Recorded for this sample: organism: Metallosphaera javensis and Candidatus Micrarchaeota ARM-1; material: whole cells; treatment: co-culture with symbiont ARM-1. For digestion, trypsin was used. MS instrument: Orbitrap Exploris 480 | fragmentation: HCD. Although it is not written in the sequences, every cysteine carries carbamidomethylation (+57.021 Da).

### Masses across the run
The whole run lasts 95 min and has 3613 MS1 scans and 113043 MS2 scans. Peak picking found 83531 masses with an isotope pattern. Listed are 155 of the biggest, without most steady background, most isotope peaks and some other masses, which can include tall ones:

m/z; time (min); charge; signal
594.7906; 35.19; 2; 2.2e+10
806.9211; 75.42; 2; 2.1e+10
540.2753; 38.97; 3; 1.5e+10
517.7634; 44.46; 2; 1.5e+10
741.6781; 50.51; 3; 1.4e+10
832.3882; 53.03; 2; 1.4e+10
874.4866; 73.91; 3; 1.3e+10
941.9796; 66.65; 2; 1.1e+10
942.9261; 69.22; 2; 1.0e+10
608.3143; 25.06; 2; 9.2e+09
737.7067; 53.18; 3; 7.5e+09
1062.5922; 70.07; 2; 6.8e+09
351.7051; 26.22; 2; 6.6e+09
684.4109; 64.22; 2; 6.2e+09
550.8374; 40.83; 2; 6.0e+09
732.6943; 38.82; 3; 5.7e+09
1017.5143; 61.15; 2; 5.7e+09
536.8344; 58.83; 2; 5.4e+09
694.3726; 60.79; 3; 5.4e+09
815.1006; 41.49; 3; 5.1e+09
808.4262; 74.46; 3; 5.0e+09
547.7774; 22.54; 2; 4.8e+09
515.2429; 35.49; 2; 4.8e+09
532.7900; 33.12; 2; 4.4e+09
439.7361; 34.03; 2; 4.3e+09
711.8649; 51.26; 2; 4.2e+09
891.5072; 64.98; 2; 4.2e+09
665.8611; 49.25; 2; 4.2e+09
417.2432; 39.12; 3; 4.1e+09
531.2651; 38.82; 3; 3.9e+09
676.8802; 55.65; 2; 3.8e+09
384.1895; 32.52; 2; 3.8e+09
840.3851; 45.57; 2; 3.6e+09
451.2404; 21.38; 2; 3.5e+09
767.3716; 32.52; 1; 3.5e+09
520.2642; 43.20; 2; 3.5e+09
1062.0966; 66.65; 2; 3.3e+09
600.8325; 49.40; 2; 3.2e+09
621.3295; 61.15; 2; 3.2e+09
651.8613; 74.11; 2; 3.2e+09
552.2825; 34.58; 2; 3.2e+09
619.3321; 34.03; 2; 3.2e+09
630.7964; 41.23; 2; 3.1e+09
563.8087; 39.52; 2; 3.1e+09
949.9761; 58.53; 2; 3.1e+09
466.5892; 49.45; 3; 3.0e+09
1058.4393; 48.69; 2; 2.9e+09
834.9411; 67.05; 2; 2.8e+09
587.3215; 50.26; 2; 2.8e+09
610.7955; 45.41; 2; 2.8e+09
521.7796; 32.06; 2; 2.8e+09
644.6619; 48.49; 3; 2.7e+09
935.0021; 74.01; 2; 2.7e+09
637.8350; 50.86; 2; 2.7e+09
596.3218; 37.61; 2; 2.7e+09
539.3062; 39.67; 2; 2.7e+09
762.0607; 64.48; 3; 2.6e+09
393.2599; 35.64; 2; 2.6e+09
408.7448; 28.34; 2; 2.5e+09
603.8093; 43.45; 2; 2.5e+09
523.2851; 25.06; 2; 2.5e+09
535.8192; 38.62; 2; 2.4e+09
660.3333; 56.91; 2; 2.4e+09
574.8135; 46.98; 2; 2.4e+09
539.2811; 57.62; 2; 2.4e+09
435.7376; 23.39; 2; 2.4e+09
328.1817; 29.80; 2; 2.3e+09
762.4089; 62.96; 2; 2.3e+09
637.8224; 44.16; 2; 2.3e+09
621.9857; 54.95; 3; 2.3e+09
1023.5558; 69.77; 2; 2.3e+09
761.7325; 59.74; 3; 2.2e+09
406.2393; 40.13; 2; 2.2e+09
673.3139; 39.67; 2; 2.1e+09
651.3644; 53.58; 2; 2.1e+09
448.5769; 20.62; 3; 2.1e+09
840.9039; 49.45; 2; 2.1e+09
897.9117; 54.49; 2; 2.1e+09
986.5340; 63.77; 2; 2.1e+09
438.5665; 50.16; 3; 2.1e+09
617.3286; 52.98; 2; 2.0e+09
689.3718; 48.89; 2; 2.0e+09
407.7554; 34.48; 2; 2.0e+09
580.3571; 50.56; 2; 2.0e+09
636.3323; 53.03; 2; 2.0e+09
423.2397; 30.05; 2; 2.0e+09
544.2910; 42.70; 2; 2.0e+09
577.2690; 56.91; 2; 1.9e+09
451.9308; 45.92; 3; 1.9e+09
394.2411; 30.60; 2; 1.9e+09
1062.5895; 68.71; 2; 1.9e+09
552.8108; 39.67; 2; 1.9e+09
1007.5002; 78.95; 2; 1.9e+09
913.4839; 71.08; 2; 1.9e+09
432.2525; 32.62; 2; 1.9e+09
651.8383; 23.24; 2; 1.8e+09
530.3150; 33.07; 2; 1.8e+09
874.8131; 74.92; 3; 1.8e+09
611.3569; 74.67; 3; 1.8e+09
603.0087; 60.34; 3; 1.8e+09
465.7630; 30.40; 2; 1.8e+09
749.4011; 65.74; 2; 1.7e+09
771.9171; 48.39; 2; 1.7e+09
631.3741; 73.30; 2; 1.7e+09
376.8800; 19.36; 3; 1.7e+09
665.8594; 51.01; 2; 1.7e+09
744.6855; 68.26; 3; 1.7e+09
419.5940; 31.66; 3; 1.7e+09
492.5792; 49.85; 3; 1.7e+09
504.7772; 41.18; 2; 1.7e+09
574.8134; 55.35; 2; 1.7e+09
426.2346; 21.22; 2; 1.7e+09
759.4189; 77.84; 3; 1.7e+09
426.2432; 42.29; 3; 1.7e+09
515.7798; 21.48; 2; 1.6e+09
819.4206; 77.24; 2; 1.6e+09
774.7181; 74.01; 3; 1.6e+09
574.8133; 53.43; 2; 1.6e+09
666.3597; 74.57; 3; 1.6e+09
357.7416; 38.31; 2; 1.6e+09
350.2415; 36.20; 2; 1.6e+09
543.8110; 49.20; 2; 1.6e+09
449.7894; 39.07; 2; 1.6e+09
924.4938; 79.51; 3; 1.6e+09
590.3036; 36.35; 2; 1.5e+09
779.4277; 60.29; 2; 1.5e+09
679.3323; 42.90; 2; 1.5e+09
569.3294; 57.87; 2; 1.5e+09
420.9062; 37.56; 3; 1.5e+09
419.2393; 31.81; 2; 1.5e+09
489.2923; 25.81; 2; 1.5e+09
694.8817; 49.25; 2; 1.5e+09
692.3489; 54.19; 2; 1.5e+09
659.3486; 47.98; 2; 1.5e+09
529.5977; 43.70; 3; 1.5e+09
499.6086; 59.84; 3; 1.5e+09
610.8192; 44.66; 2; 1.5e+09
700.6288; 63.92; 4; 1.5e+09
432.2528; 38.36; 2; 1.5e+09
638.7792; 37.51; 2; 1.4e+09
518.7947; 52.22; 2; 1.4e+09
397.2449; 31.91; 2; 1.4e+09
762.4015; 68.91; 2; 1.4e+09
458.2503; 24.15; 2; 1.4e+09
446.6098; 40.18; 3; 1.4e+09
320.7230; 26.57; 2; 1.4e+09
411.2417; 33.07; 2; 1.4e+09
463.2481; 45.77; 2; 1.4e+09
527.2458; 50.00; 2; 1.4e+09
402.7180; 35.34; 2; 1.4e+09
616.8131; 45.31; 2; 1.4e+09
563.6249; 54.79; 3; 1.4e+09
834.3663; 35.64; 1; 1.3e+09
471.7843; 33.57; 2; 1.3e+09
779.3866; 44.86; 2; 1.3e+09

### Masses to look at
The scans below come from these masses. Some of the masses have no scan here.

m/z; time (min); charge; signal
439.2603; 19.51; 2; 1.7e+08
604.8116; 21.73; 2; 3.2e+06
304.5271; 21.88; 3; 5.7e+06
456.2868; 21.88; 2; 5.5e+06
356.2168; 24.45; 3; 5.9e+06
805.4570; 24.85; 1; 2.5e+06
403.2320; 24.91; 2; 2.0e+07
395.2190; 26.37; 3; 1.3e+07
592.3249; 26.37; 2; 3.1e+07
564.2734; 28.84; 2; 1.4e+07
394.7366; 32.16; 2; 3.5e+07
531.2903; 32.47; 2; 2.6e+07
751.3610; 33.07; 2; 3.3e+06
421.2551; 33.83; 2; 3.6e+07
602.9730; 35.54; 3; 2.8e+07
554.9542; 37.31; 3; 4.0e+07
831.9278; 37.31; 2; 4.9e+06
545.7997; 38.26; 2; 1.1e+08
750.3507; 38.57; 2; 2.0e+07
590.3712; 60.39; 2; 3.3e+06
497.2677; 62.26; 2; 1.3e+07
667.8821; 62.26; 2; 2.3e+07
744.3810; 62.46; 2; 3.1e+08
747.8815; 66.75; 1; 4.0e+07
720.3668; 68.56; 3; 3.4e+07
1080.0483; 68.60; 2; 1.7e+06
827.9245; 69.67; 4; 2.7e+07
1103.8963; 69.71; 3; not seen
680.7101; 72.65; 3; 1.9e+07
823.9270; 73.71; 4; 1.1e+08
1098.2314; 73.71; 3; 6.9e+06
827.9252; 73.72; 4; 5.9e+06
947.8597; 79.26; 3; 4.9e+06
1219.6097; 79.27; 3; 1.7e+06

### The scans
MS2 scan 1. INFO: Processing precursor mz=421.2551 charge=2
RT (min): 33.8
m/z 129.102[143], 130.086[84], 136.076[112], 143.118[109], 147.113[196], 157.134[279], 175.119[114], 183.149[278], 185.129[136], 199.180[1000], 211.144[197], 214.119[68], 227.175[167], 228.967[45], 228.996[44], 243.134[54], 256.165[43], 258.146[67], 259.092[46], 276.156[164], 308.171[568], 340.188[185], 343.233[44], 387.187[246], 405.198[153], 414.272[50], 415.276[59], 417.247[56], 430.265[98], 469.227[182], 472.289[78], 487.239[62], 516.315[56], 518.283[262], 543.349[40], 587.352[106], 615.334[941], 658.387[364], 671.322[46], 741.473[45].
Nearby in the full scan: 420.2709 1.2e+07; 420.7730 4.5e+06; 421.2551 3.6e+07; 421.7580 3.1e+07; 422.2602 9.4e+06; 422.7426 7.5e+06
Fragment annotation: 147.113 (y1 +K), 276.156 (y2 +E), 405.198 (y3 +E), 518.283 (y4 +L), 615.334 (y5 +P), 308.171 (y5++), 227.175 (b2 +LL), 129.102 (y1-H2O), 130.086 (y1-NH3), 258.146 (y2-H2O), 387.187 (y3-H2O), 199.180 (a2), 183.149 (internal LP-CO), 211.144 (internal LP), 243.134 (internal LE), 259.092 (internal EE), 340.188 (internal PLE), 469.227 (internal PLEE)
Match: LLPLEEK
How sure: firm, 98%

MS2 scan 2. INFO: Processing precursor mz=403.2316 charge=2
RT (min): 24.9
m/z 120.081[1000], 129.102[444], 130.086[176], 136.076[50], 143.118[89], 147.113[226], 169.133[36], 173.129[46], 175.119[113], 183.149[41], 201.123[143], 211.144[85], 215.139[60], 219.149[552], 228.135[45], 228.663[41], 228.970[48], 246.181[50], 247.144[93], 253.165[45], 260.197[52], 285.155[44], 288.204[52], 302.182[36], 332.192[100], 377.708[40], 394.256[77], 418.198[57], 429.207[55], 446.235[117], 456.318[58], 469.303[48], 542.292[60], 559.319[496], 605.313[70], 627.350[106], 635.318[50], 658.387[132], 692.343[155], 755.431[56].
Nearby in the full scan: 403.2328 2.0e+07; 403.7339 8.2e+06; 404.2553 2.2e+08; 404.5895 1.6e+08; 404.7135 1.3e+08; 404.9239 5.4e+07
Fragment annotation: 147.113 (y1 +K), 332.192 (y3 +GQ), 446.235 (y4 +N), 559.319 (y5 +L), 658.387 (y6 +V), 247.144 (b2 +FV), 129.102 (y1-H2O), 130.086 (y1-NH3), 429.207 (y4-NH3), 542.292 (y5-NH3), 219.149 (a2), 228.135 (internal LN), 285.155 (internal LNG), 120.081 (imm F)
Match: FVLNGQK
How sure: firm, 98%

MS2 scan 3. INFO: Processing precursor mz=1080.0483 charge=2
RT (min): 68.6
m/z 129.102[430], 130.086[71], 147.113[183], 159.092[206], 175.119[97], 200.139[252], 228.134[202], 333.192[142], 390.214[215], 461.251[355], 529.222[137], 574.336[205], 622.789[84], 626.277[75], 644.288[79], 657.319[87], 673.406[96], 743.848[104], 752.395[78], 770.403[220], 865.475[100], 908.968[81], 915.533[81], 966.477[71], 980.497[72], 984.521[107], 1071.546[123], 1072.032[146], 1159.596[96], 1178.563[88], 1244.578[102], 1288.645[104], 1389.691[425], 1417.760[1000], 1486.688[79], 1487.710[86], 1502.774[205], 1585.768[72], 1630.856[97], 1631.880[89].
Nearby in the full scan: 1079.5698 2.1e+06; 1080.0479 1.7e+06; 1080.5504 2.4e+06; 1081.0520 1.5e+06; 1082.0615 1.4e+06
Fragment annotation: 147.113 (y1 +K), 333.192 (y2 +W), 390.214 (y3 +G), 461.251 (y4 +A), 574.336 (y5 +I), 673.406 (y6 +V), 915.533 (y8 +LE), 1159.596 (y10 +ED), 1288.645 (y11 +E), 1389.691 (y12 +T), 1502.774 (y13 +I), 1630.856 (y14 +K), 908.968 (y16++ +GE), 966.477 (y17++ +D), 228.134 (b2 +NL), 529.222 (b5 +DGE), 657.319 (b6 +K), 770.403 (b7 +I), 1244.578 (b11), 622.789 (b11++), 1486.688 (b13 +LE), 743.848 (b13++), 1585.768 (b14 +V), 129.102 (y1-H2O), 130.086 (y1-NH3), 752.395 (b7-H2O), 200.139 (a2), 1071.546 (p-NH3++), 159.092 (imm W)
Match: NLDGEKITEEDLEVIAGWK
How sure: firm, 99%

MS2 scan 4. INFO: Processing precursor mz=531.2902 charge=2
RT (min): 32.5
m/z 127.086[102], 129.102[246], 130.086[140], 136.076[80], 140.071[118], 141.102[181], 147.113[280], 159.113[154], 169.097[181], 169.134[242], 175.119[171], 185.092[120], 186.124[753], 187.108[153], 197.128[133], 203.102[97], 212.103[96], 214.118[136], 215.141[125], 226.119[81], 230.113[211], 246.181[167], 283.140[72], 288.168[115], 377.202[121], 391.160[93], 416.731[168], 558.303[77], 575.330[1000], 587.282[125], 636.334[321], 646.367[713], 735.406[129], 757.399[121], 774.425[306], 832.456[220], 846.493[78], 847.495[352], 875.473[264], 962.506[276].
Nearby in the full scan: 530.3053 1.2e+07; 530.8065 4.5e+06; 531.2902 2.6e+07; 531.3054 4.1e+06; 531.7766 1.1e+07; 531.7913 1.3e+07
Fragment annotation: 175.119 (y1 +R), 575.330 (y5), 288.168 (y5++), 646.367 (y6 +A), 774.425 (y7 +Q), 875.473 (y8 +T), 962.506 (y9 +S), 187.108 (b2 +VS), 558.303 (y5-NH3), 757.399 (y7-NH3), 169.097 (b2-H2O), 159.113 (a2), 212.103 (internal TQ-H2O), 230.113 (internal TQ)
Match: VSTQAPFGVR
How sure: firm, 99%

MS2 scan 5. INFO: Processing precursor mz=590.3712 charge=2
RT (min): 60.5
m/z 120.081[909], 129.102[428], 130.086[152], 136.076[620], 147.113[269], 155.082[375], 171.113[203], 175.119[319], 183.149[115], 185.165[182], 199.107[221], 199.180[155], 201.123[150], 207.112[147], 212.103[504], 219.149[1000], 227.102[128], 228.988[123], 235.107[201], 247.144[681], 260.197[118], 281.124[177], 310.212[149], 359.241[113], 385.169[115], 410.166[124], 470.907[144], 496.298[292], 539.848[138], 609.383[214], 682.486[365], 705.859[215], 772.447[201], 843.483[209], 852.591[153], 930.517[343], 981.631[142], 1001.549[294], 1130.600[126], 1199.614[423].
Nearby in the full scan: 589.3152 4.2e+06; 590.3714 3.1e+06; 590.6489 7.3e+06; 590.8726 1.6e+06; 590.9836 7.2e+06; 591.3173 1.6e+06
Fragment annotation: 147.113 (y1 +K), 260.197 (y2 +L), 682.486 (y6), 852.591 (y8 +GI), 981.631 (y9 +E), 539.848 (y10++ +P), 199.107 (b2 +TP), 385.169 (b4 +EG), 129.102 (y1-H2O), 130.086 (y1-NH3), 171.113 (a2)
Match: TPEGIPVIILK
How sure: firm, 99%

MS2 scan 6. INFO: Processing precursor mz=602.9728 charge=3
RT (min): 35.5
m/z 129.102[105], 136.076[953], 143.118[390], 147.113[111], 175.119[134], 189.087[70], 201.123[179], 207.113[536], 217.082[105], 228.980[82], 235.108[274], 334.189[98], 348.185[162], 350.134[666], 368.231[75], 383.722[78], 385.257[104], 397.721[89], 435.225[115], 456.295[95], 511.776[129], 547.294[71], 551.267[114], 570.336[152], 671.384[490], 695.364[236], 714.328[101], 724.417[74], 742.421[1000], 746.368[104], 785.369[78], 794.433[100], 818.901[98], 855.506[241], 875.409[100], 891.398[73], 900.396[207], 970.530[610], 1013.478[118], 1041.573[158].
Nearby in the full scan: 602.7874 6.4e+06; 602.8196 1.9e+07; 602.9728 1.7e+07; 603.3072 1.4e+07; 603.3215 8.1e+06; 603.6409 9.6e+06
Fragment annotation: 147.113 (y1 +K), 551.267 (y5), 714.328 (y6 +Y), 785.369 (y7 +A), 900.396 (y8 +D), 1013.478 (y9 +I), 818.901 (y14++), 695.364 (b6), 348.185 (b6++), 794.433 (b7 +V), 397.721 (b7++), 511.776 (b9++ +ID), 547.294 (b10++ +A), 129.102 (y1-H2O), 143.118 (a2), 350.134 (internal DAY), 136.076 (imm Y)
Match: GINMK(+14.02)HVIDAYSTTDK
How sure: good, 85%
Competing matches: another sequence or form, speculative, 15%

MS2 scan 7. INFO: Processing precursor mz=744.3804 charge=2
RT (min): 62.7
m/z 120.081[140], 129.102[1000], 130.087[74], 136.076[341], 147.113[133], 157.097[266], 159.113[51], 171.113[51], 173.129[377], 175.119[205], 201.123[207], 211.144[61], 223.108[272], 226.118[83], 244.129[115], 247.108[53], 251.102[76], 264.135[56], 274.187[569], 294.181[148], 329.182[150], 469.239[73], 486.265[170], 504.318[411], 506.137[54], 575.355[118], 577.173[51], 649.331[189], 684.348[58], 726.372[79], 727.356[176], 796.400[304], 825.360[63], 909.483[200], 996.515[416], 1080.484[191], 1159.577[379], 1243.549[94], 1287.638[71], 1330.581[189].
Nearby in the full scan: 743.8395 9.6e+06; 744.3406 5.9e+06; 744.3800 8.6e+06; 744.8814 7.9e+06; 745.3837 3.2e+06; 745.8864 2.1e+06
Fragment annotation: 175.119 (y1 +R), 274.187 (y2 +V), 486.265 (y4 +PN(+0.98)), 649.331 (y5 +Y), 796.400 (y6 +F), 909.483 (y7 +L), 996.515 (y8 +S), 1159.577 (y9 +Y), 1287.638 (y10 +Q), 201.123 (b2 +SL), 329.182 (b3 +Q), 469.239 (y4-NH3), 173.129 (a2), 223.108 (internal YS-CO), 251.102 (internal YS), 120.081 (imm F), 136.076 (imm Y)
Match: SLQYSLFYPN(+0.98)VR
How sure: firm, 99%

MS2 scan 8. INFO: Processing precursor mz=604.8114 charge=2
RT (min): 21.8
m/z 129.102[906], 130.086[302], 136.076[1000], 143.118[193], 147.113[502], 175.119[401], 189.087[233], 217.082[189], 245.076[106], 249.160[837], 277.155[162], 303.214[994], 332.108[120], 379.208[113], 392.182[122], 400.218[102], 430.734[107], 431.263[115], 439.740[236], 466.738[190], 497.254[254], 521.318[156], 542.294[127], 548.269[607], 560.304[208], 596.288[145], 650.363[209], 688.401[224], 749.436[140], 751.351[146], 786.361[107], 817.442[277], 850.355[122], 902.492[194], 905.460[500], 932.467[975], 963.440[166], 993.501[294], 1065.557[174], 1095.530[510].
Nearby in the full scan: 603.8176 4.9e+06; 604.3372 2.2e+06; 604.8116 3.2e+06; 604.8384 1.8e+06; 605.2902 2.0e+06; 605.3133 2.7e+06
Fragment annotation: 147.113 (y1 +K), 431.263 (y4 +NAV), 560.304 (y5 +E), 688.401 (y6 +K), 817.442 (y7 +E), 932.467 (y8 +D), 466.738 (y8++), 1095.530 (y9 +Y), 548.269 (y9++), 277.155 (b2 +IY), 392.182 (b3 +D), 963.440 (b8), 129.102 (y1-H2O), 130.086 (y1-NH3), 542.294 (y5-H2O), 400.218 (y7-H2O++), 249.160 (a2), 217.082 (internal DE-CO), 245.076 (internal DE), 136.076 (imm Y)
Match: IYDEKENAVK
How sure: firm, 99%

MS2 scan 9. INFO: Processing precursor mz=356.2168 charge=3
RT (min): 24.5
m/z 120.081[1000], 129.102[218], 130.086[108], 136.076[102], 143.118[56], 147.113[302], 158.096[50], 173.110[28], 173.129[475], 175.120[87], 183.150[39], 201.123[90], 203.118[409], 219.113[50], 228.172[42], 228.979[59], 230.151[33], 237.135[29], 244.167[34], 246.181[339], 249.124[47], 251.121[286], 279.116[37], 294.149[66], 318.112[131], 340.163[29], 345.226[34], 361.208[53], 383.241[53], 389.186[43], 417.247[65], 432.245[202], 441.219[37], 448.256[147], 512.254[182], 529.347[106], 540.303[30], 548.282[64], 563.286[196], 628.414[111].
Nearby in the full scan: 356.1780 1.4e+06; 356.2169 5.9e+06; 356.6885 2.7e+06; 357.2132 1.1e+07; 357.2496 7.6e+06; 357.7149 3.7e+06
Fragment annotation: 175.120 (y1 +R), 345.226 (y3 +VA), 529.347 (y5 +AL), 628.414 (y6 +V), 383.241 (y7++ +H), 201.123 (b2 +VT), 173.129 (a2)
Match: VTTHVALVAR
How sure: firm, 99%

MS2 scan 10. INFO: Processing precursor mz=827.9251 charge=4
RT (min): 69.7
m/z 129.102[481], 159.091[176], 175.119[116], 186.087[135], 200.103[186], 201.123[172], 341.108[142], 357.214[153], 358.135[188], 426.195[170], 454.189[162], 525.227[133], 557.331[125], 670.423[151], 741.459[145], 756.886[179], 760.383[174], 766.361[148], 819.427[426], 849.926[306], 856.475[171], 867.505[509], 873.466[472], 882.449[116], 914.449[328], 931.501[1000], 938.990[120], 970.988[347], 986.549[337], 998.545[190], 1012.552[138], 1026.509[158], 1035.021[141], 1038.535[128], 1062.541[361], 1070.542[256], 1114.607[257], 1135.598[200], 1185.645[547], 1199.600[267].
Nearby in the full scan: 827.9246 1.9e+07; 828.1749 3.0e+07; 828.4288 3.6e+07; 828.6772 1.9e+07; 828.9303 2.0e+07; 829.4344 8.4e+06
Fragment annotation: 175.119 (y1 +R), 931.501 (y8), 1062.541 (y9 +M), 1199.600 (y10 +H), 756.886 (y13++ +AEL), 849.926 (y14++ +W), 914.449 (y15++ +E), 970.988 (y16++ +L), 1035.021 (y17++ +Q), 1070.542 (y18++ +A), 357.214 (b3 +IKD), 557.331 (b5 +IS), 741.459 (b7 +LA), 856.475 (b8 +D), 867.505 (y8-CH4SO), 998.545 (y9-CH4SO), 1135.598 (y10-CH4SO), 882.449 (y15-CH4SO++), 938.990 (y16-CH4SO++), 1026.509 (y17-NH3++), 1038.535 (y18-CH4SO++), 186.087 (internal QG), 200.103 (internal QA), 201.123 (internal IS), 159.091 (imm W)
Match: IKDISLADQGQAQLEWAELHMPALM(+15.99)SIQR
How sure: firm, 99%

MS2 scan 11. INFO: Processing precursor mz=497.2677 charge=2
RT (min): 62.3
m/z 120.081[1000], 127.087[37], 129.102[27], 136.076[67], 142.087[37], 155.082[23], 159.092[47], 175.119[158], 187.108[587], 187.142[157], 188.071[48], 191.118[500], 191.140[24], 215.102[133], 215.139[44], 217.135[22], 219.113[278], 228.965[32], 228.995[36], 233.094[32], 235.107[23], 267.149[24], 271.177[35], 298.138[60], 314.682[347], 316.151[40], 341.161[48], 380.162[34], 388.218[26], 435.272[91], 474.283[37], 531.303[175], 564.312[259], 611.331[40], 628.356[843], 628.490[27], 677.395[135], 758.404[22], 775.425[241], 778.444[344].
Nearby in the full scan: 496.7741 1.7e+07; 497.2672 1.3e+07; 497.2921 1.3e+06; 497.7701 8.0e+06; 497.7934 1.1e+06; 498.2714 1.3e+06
Fragment annotation: 175.119 (y1 +R), 474.283 (y3 +WL), 531.303 (y4 +G), 628.356 (y5 +P), 314.682 (y5++), 775.425 (y6 +F), 388.218 (y6++), 219.113 (b2 +AF), 271.177 (y2-NH3), 611.331 (y5-NH3), 758.404 (y6-NH3), 191.118 (a2), 127.087 (internal PG-CO), 155.082 (internal PG), 341.161 (internal PGW), 120.081 (imm F), 159.092 (imm W)
Match: AFFPGWLR
How sure: good, 90%

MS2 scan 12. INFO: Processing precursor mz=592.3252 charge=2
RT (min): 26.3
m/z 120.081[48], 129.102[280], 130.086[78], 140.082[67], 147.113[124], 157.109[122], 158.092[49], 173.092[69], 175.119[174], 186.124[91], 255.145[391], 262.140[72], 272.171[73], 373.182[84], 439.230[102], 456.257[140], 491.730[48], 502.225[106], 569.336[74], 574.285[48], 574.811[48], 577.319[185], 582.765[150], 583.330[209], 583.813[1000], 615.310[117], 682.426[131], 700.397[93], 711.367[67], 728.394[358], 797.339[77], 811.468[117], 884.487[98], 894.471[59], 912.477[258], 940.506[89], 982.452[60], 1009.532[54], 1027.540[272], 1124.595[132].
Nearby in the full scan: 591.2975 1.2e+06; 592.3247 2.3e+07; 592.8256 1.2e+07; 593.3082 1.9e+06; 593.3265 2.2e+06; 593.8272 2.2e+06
Fragment annotation: 175.119 (y1 +R), 272.171 (y2 +P), 456.257 (y4 +PS), 569.336 (y5 +L), 682.426 (y6 +L), 811.468 (y7 +E), 940.506 (y8 +E), 1027.540 (y9 +S), 373.182 (b3 +RSE), 502.225 (b4 +E), 615.310 (b5 +L), 728.394 (b6 +L), 912.477 (b8 +PS), 1009.532 (b9 +P), 157.109 (y1-H2O), 158.092 (y1-NH3), 255.145 (y2-NH3), 439.230 (y4-NH3), 711.367 (b6-NH3), 894.471 (b8-H2O), 700.397 (a6), 884.487 (a8), 583.813 (p-NH3++)
Match: RSEELLPSPR
How sure: firm, 99%

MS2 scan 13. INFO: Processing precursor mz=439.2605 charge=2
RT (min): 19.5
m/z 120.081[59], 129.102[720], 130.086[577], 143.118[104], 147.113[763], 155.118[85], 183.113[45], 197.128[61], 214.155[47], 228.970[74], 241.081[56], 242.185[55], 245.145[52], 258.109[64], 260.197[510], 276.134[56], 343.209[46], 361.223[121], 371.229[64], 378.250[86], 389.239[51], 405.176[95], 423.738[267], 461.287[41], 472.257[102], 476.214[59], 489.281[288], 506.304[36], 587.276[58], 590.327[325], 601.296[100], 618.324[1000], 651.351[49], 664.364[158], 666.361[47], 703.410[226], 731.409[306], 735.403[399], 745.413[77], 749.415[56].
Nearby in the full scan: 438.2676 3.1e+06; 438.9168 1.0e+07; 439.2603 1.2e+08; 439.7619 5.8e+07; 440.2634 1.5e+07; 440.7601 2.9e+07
Fragment annotation: 147.113 (y1 +K), 260.197 (y2 +L), 389.239 (y3 +E), 664.364 (y5 +FQ), 735.403 (y6 +A), 214.155 (b2 +K(+14.02)A), 361.223 (b3 +F), 489.281 (b4 +Q), 245.145 (b4++), 618.324 (b5 +E), 731.409 (b6 +L), 129.102 (y1-H2O), 130.086 (y1-NH3), 242.185 (y2-H2O), 371.229 (y3-H2O), 197.128 (b2-NH3), 343.209 (b3-H2O), 472.257 (b4-NH3), 601.296 (b5-NH3), 461.287 (a4), 590.327 (a5), 703.410 (a6), 258.109 (internal QE), 276.134 (internal FQ), 405.176 (internal FQE), 476.214 (internal AFQE), 120.081 (imm F)
Match: K(+14.02)AFQELK
How sure: good, 90%

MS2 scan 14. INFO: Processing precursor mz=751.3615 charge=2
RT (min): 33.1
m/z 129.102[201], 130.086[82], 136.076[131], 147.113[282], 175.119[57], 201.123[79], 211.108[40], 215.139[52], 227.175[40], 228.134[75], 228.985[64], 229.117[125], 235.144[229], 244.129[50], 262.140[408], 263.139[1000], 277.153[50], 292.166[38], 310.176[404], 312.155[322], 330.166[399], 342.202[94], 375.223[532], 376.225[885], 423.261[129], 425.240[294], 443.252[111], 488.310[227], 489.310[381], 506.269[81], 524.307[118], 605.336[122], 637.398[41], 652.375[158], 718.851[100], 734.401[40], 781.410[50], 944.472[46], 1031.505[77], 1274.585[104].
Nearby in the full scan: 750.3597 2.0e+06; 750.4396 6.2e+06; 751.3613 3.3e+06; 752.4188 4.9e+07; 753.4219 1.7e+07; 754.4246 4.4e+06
Fragment annotation: none made
Match: none found

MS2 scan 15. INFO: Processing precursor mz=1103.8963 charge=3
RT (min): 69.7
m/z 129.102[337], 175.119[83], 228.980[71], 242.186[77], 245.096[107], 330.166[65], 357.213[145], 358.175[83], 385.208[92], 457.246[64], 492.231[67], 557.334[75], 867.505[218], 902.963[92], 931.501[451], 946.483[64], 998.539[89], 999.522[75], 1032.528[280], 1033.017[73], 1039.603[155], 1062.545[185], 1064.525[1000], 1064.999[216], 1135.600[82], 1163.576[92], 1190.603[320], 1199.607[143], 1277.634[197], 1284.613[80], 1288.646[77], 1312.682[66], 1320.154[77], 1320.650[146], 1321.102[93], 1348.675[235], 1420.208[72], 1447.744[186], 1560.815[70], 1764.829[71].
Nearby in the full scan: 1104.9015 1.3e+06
Fragment annotation: 175.119 (y1 +R), 931.501 (y8), 1062.545 (y9 +M), 1199.607 (y10 +H), 1312.682 (y11 +L), 1284.613 (y22++), 1320.154 (y23++ +A), 1420.208 (y25++ +SL), 242.186 (b2 +IK), 357.213 (b3 +D), 557.334 (b5 +IS), 867.505 (y8-CH4SO), 457.246 (y8-H2O++), 998.539 (y9-CH4SO), 1135.600 (y10-CH4SO), 1320.650 (y23++ M+1)
Match: IKDISLADQGQAQLEWAELHMPALM(+15.99)SIQR isolated at M+1
How sure: good, 85%
Competing matches: another sequence or form, speculative, 15%

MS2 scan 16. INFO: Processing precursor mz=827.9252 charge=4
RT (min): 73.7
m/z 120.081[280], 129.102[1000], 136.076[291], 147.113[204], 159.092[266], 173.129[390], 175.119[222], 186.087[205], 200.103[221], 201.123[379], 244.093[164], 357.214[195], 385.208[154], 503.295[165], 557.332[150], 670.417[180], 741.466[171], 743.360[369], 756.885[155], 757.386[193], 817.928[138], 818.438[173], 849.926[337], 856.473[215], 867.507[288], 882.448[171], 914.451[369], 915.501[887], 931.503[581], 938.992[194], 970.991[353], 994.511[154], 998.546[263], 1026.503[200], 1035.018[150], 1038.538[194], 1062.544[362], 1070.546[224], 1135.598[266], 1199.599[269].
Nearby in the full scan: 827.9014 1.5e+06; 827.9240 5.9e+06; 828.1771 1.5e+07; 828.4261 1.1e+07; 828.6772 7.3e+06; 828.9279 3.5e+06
Same precursor as scan 10, but 4 min later. Shared peaks include that scan's y9, y10, y13++, y14++, y15++, y16++, y17++ and y18++.
Fragment annotation: 175.119 (y1 +R), 503.295 (y4 +SIQ), 931.503 (y8), 1062.544 (y9 +M), 1199.599 (y10 +H), 756.885 (y13++ +AEL), 849.926 (y14++ +W), 914.451 (y15++ +E), 970.991 (y16++ +L), 1035.018 (y17++ +Q), 1070.546 (y18++ +A), 357.214 (b3 +IKD), 557.332 (b5 +IS), 670.417 (b6 +L), 856.473 (b8 +AD), 867.507 (y8-CH4SO), 998.546 (y9-CH4SO), 1135.598 (y10-CH4SO), 817.928 (y14-CH4SO++), 882.448 (y15-CH4SO++), 938.992 (y16-CH4SO++), 1026.503 (y17-NH3++), 1038.538 (y18-CH4SO++), 159.092 (imm W), 757.386 (y13++ M+1)
Match: IKDISLADQGQAQLEWAELHMPALM(+15.99)SIQR
How sure: good, 95%
Competing matches: IKDISLADQGQAQLEWAELHM(+15.99)PALMSIQR, speculative, 5%

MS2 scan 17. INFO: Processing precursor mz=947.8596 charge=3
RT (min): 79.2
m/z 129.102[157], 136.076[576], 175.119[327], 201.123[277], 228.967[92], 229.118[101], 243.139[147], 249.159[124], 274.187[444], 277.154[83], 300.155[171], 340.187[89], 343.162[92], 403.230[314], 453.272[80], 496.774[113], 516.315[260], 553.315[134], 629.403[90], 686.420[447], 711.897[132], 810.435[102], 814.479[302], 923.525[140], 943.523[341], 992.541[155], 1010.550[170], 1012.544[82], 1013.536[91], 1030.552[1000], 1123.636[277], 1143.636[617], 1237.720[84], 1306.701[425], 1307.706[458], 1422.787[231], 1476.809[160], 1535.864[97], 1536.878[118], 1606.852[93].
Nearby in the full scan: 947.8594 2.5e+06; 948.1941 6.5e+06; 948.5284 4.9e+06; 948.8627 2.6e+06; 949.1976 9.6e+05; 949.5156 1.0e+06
Fragment annotation: 175.119 (y1 +R), 274.187 (y2 +V), 403.230 (y3 +E), 516.315 (y4 +L), 629.403 (y5 +I), 686.420 (y6 +G), 814.479 (y7 +Q), 943.523 (y8 +E), 1030.552 (y9 +S), 1143.636 (y10 +L), 1306.701 (y11 +Y), 1476.809 (y13 +GL), 229.118 (b2 +DI), 343.162 (b3 +N), 810.435 (b7), 923.525 (b8 +L), 1010.550 (b9 +S), 1123.636 (b10 +L), 1422.787 (b13 +IEG), 711.897 (b13++), 1535.864 (b14 +L), 1012.544 (y9-H2O), 1013.536 (y9-NH3), 992.541 (b9-H2O), 496.774 (b9-H2O++), 553.315 (b10-H2O++), 201.123 (a2), 249.159 (internal LY-CO), 277.154 (internal LY), 300.155 (internal IEG), 340.187 (internal PLE), 453.272 (internal PLEL), 136.076 (imm Y), 1307.706 (y11 M+1), 1536.878 (b14 M+1)
Match: DINKPLELSLIEGLYLSEQGILEVR
How sure: firm, 99%

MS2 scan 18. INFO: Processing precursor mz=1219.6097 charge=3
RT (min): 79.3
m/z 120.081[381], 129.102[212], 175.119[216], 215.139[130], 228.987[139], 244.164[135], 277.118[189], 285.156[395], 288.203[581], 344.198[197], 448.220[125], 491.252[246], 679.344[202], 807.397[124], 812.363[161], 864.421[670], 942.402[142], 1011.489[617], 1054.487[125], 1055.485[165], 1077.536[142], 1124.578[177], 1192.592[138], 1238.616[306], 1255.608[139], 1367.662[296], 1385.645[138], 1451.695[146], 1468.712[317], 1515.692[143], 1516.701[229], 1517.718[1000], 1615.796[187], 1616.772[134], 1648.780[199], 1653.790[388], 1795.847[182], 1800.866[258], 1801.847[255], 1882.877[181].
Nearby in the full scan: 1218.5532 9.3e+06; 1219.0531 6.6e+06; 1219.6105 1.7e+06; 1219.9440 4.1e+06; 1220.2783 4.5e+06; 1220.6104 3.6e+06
Fragment annotation: 175.119 (y1 +R), 288.203 (y2 +L), 679.344 (y5 +EFD), 807.397 (y6 +Q), 864.421 (y7 +G), 1011.489 (y8 +F), 1124.578 (y9 +L), 1238.616 (y10 +N), 1367.662 (y11 +E), 1468.712 (y12 +T), 1653.790 (y14 +GQ), 1800.866 (y15 +F), 215.139 (b2 +LT), 491.252 (b4 +FE), 1451.695 (y12-NH3), 344.198 (b3-H2O), 1385.645 (b13-H2O), 277.118 (internal FE), 120.081 (imm F)
Match: LTFEVDGSVDKPDVIGAIFGQTENLFGQEFDLR
How sure: good, 90%

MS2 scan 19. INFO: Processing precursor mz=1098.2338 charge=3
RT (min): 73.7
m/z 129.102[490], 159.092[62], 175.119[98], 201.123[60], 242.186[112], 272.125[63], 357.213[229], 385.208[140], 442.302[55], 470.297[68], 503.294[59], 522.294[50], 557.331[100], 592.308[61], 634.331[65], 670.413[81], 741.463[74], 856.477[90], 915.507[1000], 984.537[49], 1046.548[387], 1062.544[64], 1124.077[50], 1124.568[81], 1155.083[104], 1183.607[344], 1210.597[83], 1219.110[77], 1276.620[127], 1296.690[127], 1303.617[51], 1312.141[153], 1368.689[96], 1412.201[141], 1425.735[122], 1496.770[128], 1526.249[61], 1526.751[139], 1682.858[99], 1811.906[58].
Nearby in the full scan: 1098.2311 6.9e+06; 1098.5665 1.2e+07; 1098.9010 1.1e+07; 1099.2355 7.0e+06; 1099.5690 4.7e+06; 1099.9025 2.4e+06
Compared with scan 10, the neutral mass is about 15.99 Da lighter. Recurring here: scan 10's b3, b5, b8 and y1. Shifted by that mass, divided by the ion's charge: that scan's y8 to 915.507, y9 to 1046.548, y10 to 1183.607, y18++ to 1062.544.
Fragment annotation: 175.119 (y1 +R), 503.294 (y4 +SIQ), 634.331 (y5 +M), 915.507 (y8 +PAL), 1046.548 (y9 +M), 1183.607 (y10 +H), 592.308 (y10++), 1296.690 (y11 +L), 1425.735 (y12 +E), 1496.770 (y13 +A), 1682.858 (y14 +W), 1811.906 (y15 +E), 1062.544 (y18++ +AQL), 1155.083 (y20++ +GQ), 1219.110 (y21++ +Q), 1276.620 (y22++ +D), 1312.141 (y23++ +A), 1412.201 (y25++ +SL), 1526.249 (y27++ +DI), 242.186 (b2 +IK), 357.213 (b3 +D), 470.297 (b4 +I), 557.331 (b5 +S), 670.413 (b6 +L), 856.477 (b8 +AD), 984.537 (b9 +Q), 1124.077 (b20++), 1210.597 (y21-NH3++), 1303.617 (y23-NH3++), 442.302 (a4), 201.123 (internal IS), 159.092 (imm W), 1526.751 (y27++ M+1)
Match: IKDISLADQGQAQLEWAELHMPALMSIQR
How sure: firm, 99%

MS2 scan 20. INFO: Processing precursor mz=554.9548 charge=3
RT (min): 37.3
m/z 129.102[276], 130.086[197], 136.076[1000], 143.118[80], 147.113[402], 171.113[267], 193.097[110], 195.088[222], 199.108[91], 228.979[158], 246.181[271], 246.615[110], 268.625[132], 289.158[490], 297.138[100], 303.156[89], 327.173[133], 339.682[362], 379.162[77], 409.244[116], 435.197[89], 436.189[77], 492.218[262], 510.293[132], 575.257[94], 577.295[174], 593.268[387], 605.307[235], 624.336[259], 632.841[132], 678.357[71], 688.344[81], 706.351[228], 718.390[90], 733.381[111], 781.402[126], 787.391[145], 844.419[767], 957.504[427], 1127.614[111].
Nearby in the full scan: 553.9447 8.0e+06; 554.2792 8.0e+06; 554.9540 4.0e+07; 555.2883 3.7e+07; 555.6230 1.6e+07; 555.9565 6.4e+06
Fragment annotation: 147.113 (y1 +K), 246.181 (y2 +V), 409.244 (y3 +Y), 510.293 (y4 +T), 624.336 (y5 +N), 787.391 (y6 +Y), 844.419 (y7 +G), 957.504 (y8 +L), 1127.614 (y10 +GI), 632.841 (y11++ +H), 781.402 (y14++ +PAE), 199.108 (b2 +TP), 268.625 (b5++ +AEH), 593.268 (b6 +G), 297.138 (b6++), 706.351 (b7 +I), 129.102 (y1-H2O), 130.086 (y1-NH3), 575.257 (b6-H2O), 688.344 (b7-H2O), 171.113 (a2), 678.357 (a7), 195.088 (internal HG), 379.162 (internal YNT), 435.197 (internal PAEH), 492.218 (internal PAEHG), 605.307 (internal PAEHGI), 136.076 (imm Y)
Match: TPAEHGILGYNTYVK
How sure: firm, 99%

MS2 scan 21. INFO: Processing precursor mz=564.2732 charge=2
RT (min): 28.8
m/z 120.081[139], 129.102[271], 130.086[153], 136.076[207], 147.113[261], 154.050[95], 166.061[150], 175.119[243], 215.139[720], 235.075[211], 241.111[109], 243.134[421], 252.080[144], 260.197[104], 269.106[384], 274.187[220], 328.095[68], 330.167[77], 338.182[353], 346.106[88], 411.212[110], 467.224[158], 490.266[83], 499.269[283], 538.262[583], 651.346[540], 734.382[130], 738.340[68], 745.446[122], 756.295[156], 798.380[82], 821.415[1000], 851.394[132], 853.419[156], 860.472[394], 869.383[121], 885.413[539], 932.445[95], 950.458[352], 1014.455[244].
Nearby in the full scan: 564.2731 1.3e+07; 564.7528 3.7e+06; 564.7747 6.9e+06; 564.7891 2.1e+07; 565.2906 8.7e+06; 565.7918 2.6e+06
Fragment annotation: none made
Match: unidentified

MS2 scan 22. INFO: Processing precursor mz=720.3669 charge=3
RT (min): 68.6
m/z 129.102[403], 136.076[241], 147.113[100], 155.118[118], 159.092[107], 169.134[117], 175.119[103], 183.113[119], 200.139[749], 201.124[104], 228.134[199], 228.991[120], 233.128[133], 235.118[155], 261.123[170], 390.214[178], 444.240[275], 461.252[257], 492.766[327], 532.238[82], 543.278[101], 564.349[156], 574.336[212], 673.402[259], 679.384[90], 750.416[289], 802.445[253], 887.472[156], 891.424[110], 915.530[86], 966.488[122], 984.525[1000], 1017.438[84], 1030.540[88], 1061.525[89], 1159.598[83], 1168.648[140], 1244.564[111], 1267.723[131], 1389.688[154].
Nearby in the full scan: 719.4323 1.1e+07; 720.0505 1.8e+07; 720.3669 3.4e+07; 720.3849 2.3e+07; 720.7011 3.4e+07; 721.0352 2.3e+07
Same neutral mass as scan 3, at another charge and at about the same time. Recurring here: that scan's y3, y4, y5, y6, y8, y10, y12 and y17++.
Fragment annotation: 147.113 (y1 +K), 390.214 (y3 +GW), 461.252 (y4 +A), 574.336 (y5 +I), 673.402 (y6 +V), 802.445 (y7 +E), 915.530 (y8 +L), 1159.598 (y10 +ED), 1389.688 (y12 +TE), 966.488 (y17++), 228.134 (b2 +NL), 1244.564 (b11), 129.102 (y1-H2O), 200.139 (a2), 159.092 (imm W)
Match: NLDGEKITEEDLEVIAGWK
How sure: firm, 99%

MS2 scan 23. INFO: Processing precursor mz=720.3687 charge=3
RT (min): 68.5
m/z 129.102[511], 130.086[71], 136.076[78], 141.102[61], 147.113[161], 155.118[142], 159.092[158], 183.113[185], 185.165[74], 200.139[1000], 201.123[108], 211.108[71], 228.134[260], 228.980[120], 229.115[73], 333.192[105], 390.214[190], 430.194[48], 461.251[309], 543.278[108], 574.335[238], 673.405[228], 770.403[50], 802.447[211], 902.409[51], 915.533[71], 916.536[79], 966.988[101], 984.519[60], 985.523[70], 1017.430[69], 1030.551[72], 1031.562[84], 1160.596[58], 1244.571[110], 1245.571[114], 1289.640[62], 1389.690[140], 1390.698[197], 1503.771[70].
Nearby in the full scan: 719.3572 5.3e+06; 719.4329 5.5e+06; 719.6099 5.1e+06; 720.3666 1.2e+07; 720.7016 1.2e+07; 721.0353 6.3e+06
Same neutral mass as scan 3, in a different charge state and at about the same time. Recurring here: scan 3's y1, y2, y3, y4, y5, y6, y8 and y12.
Fragment annotation: 147.113 (y1 +K), 333.192 (y2 +W), 390.214 (y3 +G), 461.251 (y4 +A), 574.335 (y5 +I), 673.405 (y6 +V), 802.447 (y7 +E), 915.533 (y8 +L), 1030.551 (y9 +D), 1389.690 (y12 +TEE), 228.134 (b2 +NL), 770.403 (b7), 1244.571 (b11), 129.102 (y1-H2O), 130.086 (y1-NH3), 211.108 (b2-NH3), 200.139 (a2), 430.194 (internal DGEK), 159.092 (imm W), 916.536 (y8 M+1), 1031.562 (y9 M+1), 1245.571 (b11 M+1), 1390.698 (y12 M+1)
Match: NLDGEKITEEDLEVIAGWK
How sure: firm, 99%

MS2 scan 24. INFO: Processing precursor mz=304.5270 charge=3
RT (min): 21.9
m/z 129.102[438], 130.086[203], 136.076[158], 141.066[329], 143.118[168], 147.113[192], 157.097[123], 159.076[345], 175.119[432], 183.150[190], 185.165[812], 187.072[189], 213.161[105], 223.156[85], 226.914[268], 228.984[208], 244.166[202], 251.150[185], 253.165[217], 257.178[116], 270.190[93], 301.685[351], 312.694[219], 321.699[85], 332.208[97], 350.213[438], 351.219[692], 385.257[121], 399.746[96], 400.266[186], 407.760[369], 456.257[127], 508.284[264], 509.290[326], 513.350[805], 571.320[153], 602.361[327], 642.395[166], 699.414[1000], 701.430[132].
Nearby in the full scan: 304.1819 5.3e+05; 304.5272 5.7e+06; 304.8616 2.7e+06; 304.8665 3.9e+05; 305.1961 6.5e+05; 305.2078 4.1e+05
Fragment annotation: 147.113 (y1 +K), 244.166 (y2 +P), 400.266 (y3 +R), 513.350 (y4 +L), 257.178 (y4++), 642.395 (y5 +E), 321.699 (y5++), 699.414 (y6 +G), 350.213 (y6++), 399.746 (y7++ +V), 213.161 (b2 +LV), 129.102 (y1-H2O), 130.086 (y1-NH3), 312.694 (y5-H2O++), 185.165 (a2), 157.097 (internal VG), 159.076 (internal GE-CO), 187.072 (internal GE), 456.257 (internal GELR)
Match: LVGELRPK
How sure: firm, 99%

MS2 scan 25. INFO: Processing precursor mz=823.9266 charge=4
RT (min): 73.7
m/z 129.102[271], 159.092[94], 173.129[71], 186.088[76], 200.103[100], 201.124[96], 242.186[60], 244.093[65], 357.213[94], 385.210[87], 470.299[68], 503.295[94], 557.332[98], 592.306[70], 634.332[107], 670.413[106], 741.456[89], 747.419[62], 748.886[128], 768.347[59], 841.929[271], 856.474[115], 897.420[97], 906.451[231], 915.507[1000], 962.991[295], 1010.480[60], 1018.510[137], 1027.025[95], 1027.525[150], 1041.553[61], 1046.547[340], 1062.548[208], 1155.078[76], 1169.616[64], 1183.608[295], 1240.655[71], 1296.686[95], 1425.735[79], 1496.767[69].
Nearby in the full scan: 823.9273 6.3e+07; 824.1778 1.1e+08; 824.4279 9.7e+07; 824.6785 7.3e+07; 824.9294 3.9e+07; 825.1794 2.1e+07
The same neutral mass as scan 19, at another charge and at about the same time. Recurring here: scan 19's y9, y10, y10++, y11, y12, y13, y18++ and y20++.
Fragment annotation: 503.295 (y4), 634.332 (y5 +M), 747.419 (y6 +L), 915.507 (y8 +PA), 1046.547 (y9 +M), 1183.608 (y10 +H), 592.306 (y10++), 1296.686 (y11 +L), 1425.735 (y12 +E), 1496.767 (y13 +A), 748.886 (y13++), 841.929 (y14++ +W), 906.451 (y15++ +E), 962.991 (y16++ +L), 1027.025 (y17++ +Q), 1062.548 (y18++ +A), 1155.078 (y20++ +GQ), 242.186 (b2 +IK), 357.213 (b3 +D), 470.299 (b4 +I), 557.332 (b5 +S), 670.413 (b6 +L), 741.456 (b7 +A), 856.474 (b8 +D), 1041.553 (b10 +QG), 1169.616 (b11 +Q), 1240.655 (b12 +A), 1018.510 (y17-NH3++), 173.129 (internal IS-CO), 186.088 (internal QG), 200.103 (internal QA), 201.124 (internal IS), 244.093 (internal DQ), 159.092 (imm W), 1027.525 (y17++ M+1)
Match: IKDISLADQGQAQLEWAELHMPALMSIQR
How sure: firm, 99%

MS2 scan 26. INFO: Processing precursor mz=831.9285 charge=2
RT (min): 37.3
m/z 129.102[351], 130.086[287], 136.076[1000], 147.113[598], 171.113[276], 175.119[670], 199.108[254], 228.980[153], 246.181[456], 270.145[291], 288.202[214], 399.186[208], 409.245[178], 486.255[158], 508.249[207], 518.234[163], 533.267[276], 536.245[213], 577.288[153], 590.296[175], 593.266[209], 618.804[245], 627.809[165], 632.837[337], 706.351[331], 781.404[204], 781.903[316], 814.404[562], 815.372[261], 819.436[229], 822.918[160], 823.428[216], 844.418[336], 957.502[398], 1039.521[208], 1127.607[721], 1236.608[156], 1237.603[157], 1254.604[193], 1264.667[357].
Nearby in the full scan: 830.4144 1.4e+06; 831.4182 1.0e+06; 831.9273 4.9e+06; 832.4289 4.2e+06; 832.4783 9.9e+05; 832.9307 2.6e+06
Same neutral mass as scan 20, at another charge and at about the same time. The peaks in common include that scan's y1, y2, y3, y7, y8, y10, y11++ and y14++.
Fragment annotation: 147.113 (y1 +K), 246.181 (y2 +V), 409.245 (y3 +Y), 844.418 (y7), 957.502 (y8 +L), 1127.607 (y10 +GI), 1264.667 (y11 +H), 632.837 (y11++), 781.404 (y14++ +PAE), 199.108 (b2 +TP), 270.145 (b3 +A), 399.186 (b4 +E), 536.245 (b5 +H), 593.266 (b6 +G), 706.351 (b7 +I), 819.436 (b8 +L), 1039.521 (b10 +GY), 577.288 (b11++ +N), 1254.604 (b12 +T), 627.809 (b12++), 129.102 (y1-H2O), 130.086 (y1-NH3), 518.234 (b5-H2O), 1236.608 (b12-H2O), 618.804 (b12-H2O++), 171.113 (a2), 508.249 (a5), 822.918 (p-H2O++), 136.076 (imm Y), 781.903 (y14++ M+1), 1237.603 (b12-H2O M+1)
Match: TPAEHGILGYNTYVK
How sure: firm, 99%

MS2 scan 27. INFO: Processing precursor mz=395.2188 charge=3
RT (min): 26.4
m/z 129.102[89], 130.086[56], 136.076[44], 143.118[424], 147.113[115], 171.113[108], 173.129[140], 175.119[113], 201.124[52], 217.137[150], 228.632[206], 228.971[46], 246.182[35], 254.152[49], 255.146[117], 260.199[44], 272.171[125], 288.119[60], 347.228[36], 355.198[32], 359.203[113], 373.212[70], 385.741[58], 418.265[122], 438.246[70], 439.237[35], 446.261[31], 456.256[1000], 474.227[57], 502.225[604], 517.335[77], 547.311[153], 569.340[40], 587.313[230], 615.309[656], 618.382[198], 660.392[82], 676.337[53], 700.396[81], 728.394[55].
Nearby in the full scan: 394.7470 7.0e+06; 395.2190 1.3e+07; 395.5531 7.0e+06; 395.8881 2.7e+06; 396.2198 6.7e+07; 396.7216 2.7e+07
The same neutral mass as scan 12, in a different charge state and at about the same time. Shared peaks include scan 12's b4, b5, b6, y1, y2, y4 and y5.
Fragment annotation: 175.119 (y1 +R), 272.171 (y2 +P), 359.203 (y3 +S), 456.256 (y4 +P), 228.632 (y4++), 569.340 (y5 +L), 502.225 (b4), 615.309 (b5 +L), 728.394 (b6 +L), 255.146 (y2-NH3), 438.246 (y4-H2O), 474.227 (a4), 587.313 (a5), 700.396 (a6)
Match: RSEELLPSPR
How sure: firm, 99%

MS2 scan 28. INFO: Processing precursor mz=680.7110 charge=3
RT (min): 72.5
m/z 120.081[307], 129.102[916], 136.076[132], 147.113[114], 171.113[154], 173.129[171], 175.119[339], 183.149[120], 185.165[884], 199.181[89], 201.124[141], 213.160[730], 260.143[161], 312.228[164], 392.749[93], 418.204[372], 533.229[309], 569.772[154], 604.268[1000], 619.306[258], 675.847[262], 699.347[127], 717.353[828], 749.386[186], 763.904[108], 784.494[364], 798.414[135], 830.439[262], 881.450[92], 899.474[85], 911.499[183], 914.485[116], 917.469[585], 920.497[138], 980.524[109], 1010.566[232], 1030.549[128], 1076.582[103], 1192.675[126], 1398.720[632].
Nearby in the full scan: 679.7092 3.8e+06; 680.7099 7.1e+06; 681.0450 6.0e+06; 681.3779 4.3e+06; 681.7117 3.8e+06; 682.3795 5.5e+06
Fragment annotation: none made
Match: unknown

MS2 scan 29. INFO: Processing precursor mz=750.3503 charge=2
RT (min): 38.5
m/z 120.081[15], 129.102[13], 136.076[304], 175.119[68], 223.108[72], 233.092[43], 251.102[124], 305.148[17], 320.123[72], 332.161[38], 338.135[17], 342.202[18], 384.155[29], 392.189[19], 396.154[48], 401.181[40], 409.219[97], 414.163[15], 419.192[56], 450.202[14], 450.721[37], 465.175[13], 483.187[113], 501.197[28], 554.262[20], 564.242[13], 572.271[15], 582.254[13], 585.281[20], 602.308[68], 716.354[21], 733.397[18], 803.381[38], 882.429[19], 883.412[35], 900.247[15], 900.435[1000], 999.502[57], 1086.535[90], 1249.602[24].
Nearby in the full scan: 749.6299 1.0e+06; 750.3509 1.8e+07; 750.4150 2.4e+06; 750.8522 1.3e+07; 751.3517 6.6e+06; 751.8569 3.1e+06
Fragment annotation: 175.119 (y1 +R), 602.308 (y5), 716.354 (y6 +N), 803.381 (y7 +S), 900.435 (y8 +P), 450.721 (y8++), 999.502 (y9 +V), 1086.535 (y10 +S), 1249.602 (y11 +Y), 251.102 (b2 +YS), 414.163 (b3 +Y), 501.197 (b4 +S), 585.281 (y5-NH3), 882.429 (y8-H2O), 883.412 (y8-NH3), 233.092 (b2-H2O), 396.154 (b3-H2O), 483.187 (b4-H2O), 582.254 (b5-H2O), 223.108 (a2), 320.123 (internal SYS-H2O), 338.135 (internal SYS), 136.076 (imm Y)
Match: YSYSVPSNPACVR
How sure: firm, 99%

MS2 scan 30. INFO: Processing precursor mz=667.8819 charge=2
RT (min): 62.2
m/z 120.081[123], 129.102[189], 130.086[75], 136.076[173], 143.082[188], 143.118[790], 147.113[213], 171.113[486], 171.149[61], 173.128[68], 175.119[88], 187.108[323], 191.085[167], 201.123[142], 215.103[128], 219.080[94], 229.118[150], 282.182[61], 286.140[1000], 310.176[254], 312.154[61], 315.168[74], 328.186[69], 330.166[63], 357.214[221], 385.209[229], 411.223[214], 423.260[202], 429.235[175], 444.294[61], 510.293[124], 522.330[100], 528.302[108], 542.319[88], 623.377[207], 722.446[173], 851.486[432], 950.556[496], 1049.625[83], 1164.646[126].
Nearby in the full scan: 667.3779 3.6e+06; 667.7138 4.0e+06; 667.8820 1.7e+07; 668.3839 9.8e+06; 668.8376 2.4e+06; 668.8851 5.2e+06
Fragment annotation: 147.113 (y1 +K), 310.176 (y2 +Y), 423.260 (y3 +I), 522.330 (y4 +V), 623.377 (y5 +T), 722.446 (y6 +V), 851.486 (y7 +E), 950.556 (y8 +V), 1049.625 (y9 +V), 1164.646 (y10 +D), 171.113 (b2 +GL), 286.140 (b3 +D), 385.209 (b4 +V), 129.102 (y1-H2O), 130.086 (y1-NH3), 143.118 (a2), 357.214 (a4), 173.128 (internal VT-CO), 187.108 (internal DV-CO), 201.123 (internal VT), 215.103 (internal DV), 229.118 (internal LD), 312.154 (internal EVT-H2O), 328.186 (internal LDV), 330.166 (internal EVT), 429.235 (internal VEVT), 136.076 (imm Y)
Match: GLDVVEVTVIYK
How sure: firm, 99%

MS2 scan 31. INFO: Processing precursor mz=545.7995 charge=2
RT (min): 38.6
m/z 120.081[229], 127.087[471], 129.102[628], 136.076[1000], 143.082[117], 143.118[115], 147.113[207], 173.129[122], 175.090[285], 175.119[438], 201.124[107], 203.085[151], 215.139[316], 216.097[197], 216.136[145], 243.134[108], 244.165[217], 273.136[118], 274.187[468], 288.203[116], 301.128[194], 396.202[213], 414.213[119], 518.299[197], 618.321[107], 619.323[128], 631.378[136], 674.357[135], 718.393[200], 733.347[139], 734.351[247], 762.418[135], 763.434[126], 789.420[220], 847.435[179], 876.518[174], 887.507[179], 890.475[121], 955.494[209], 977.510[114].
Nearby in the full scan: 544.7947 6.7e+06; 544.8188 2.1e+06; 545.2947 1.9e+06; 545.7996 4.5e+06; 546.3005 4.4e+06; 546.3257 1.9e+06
Fragment annotation: 175.119 (y1 +R), 274.187 (y2 +V), 718.393 (y6), 789.420 (y7 +A), 890.475 (y8 +T), 977.510 (y9 +S), 201.124 (b2 +LS), 173.129 (a2)
Match: LSTAAEIMVR
How sure: good, 95%

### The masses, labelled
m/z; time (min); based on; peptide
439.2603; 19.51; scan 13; K(+14.02)AFQELK
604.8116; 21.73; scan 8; IYDEKENAVK
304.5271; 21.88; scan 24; LVGELRPK
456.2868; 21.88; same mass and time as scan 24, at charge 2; LVGELRPK
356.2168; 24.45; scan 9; VTTHVALVAR
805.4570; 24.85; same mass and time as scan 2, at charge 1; FVLNGQK
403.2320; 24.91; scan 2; FVLNGQK
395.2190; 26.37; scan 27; RSEELLPSPR
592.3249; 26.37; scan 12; RSEELLPSPR
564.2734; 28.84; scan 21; not assigned
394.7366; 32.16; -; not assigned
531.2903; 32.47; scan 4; VSTQAPFGVR
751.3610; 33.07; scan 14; not assigned
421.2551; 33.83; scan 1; LLPLEEK
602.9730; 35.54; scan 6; GINMK(+14.02)HVIDAYSTTDK
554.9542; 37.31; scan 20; TPAEHGILGYNTYVK
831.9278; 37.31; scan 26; TPAEHGILGYNTYVK
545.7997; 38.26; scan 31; LSTAAEIMVR
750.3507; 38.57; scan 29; YSYSVPSNPACVR
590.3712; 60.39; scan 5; TPEGIPVIILK
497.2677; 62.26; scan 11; AFFPGWLR
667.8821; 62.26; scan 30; GLDVVEVTVIYK
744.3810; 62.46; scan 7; SLQYSLFYPN(+0.98)VR
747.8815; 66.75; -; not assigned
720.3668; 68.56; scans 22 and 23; NLDGEKITEEDLEVIAGWK
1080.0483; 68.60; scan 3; NLDGEKITEEDLEVIAGWK
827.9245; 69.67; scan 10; IKDISLADQGQAQLEWAELHMPALM(+15.99)SIQR
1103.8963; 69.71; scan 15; IKDISLADQGQAQLEWAELHMPALM(+15.99)SIQR isolated at M+1
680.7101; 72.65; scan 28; not assigned
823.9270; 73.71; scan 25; IKDISLADQGQAQLEWAELHMPALMSIQR
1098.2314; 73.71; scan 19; IKDISLADQGQAQLEWAELHMPALMSIQR
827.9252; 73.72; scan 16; IKDISLADQGQAQLEWAELHMPALM(+15.99)SIQR (site uncertain)
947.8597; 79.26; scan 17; DINKPLELSLIEGLYLSEQGILEVR
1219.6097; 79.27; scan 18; LTFEVDGSVDKPDVIGAIFGQTENLFGQEFDLR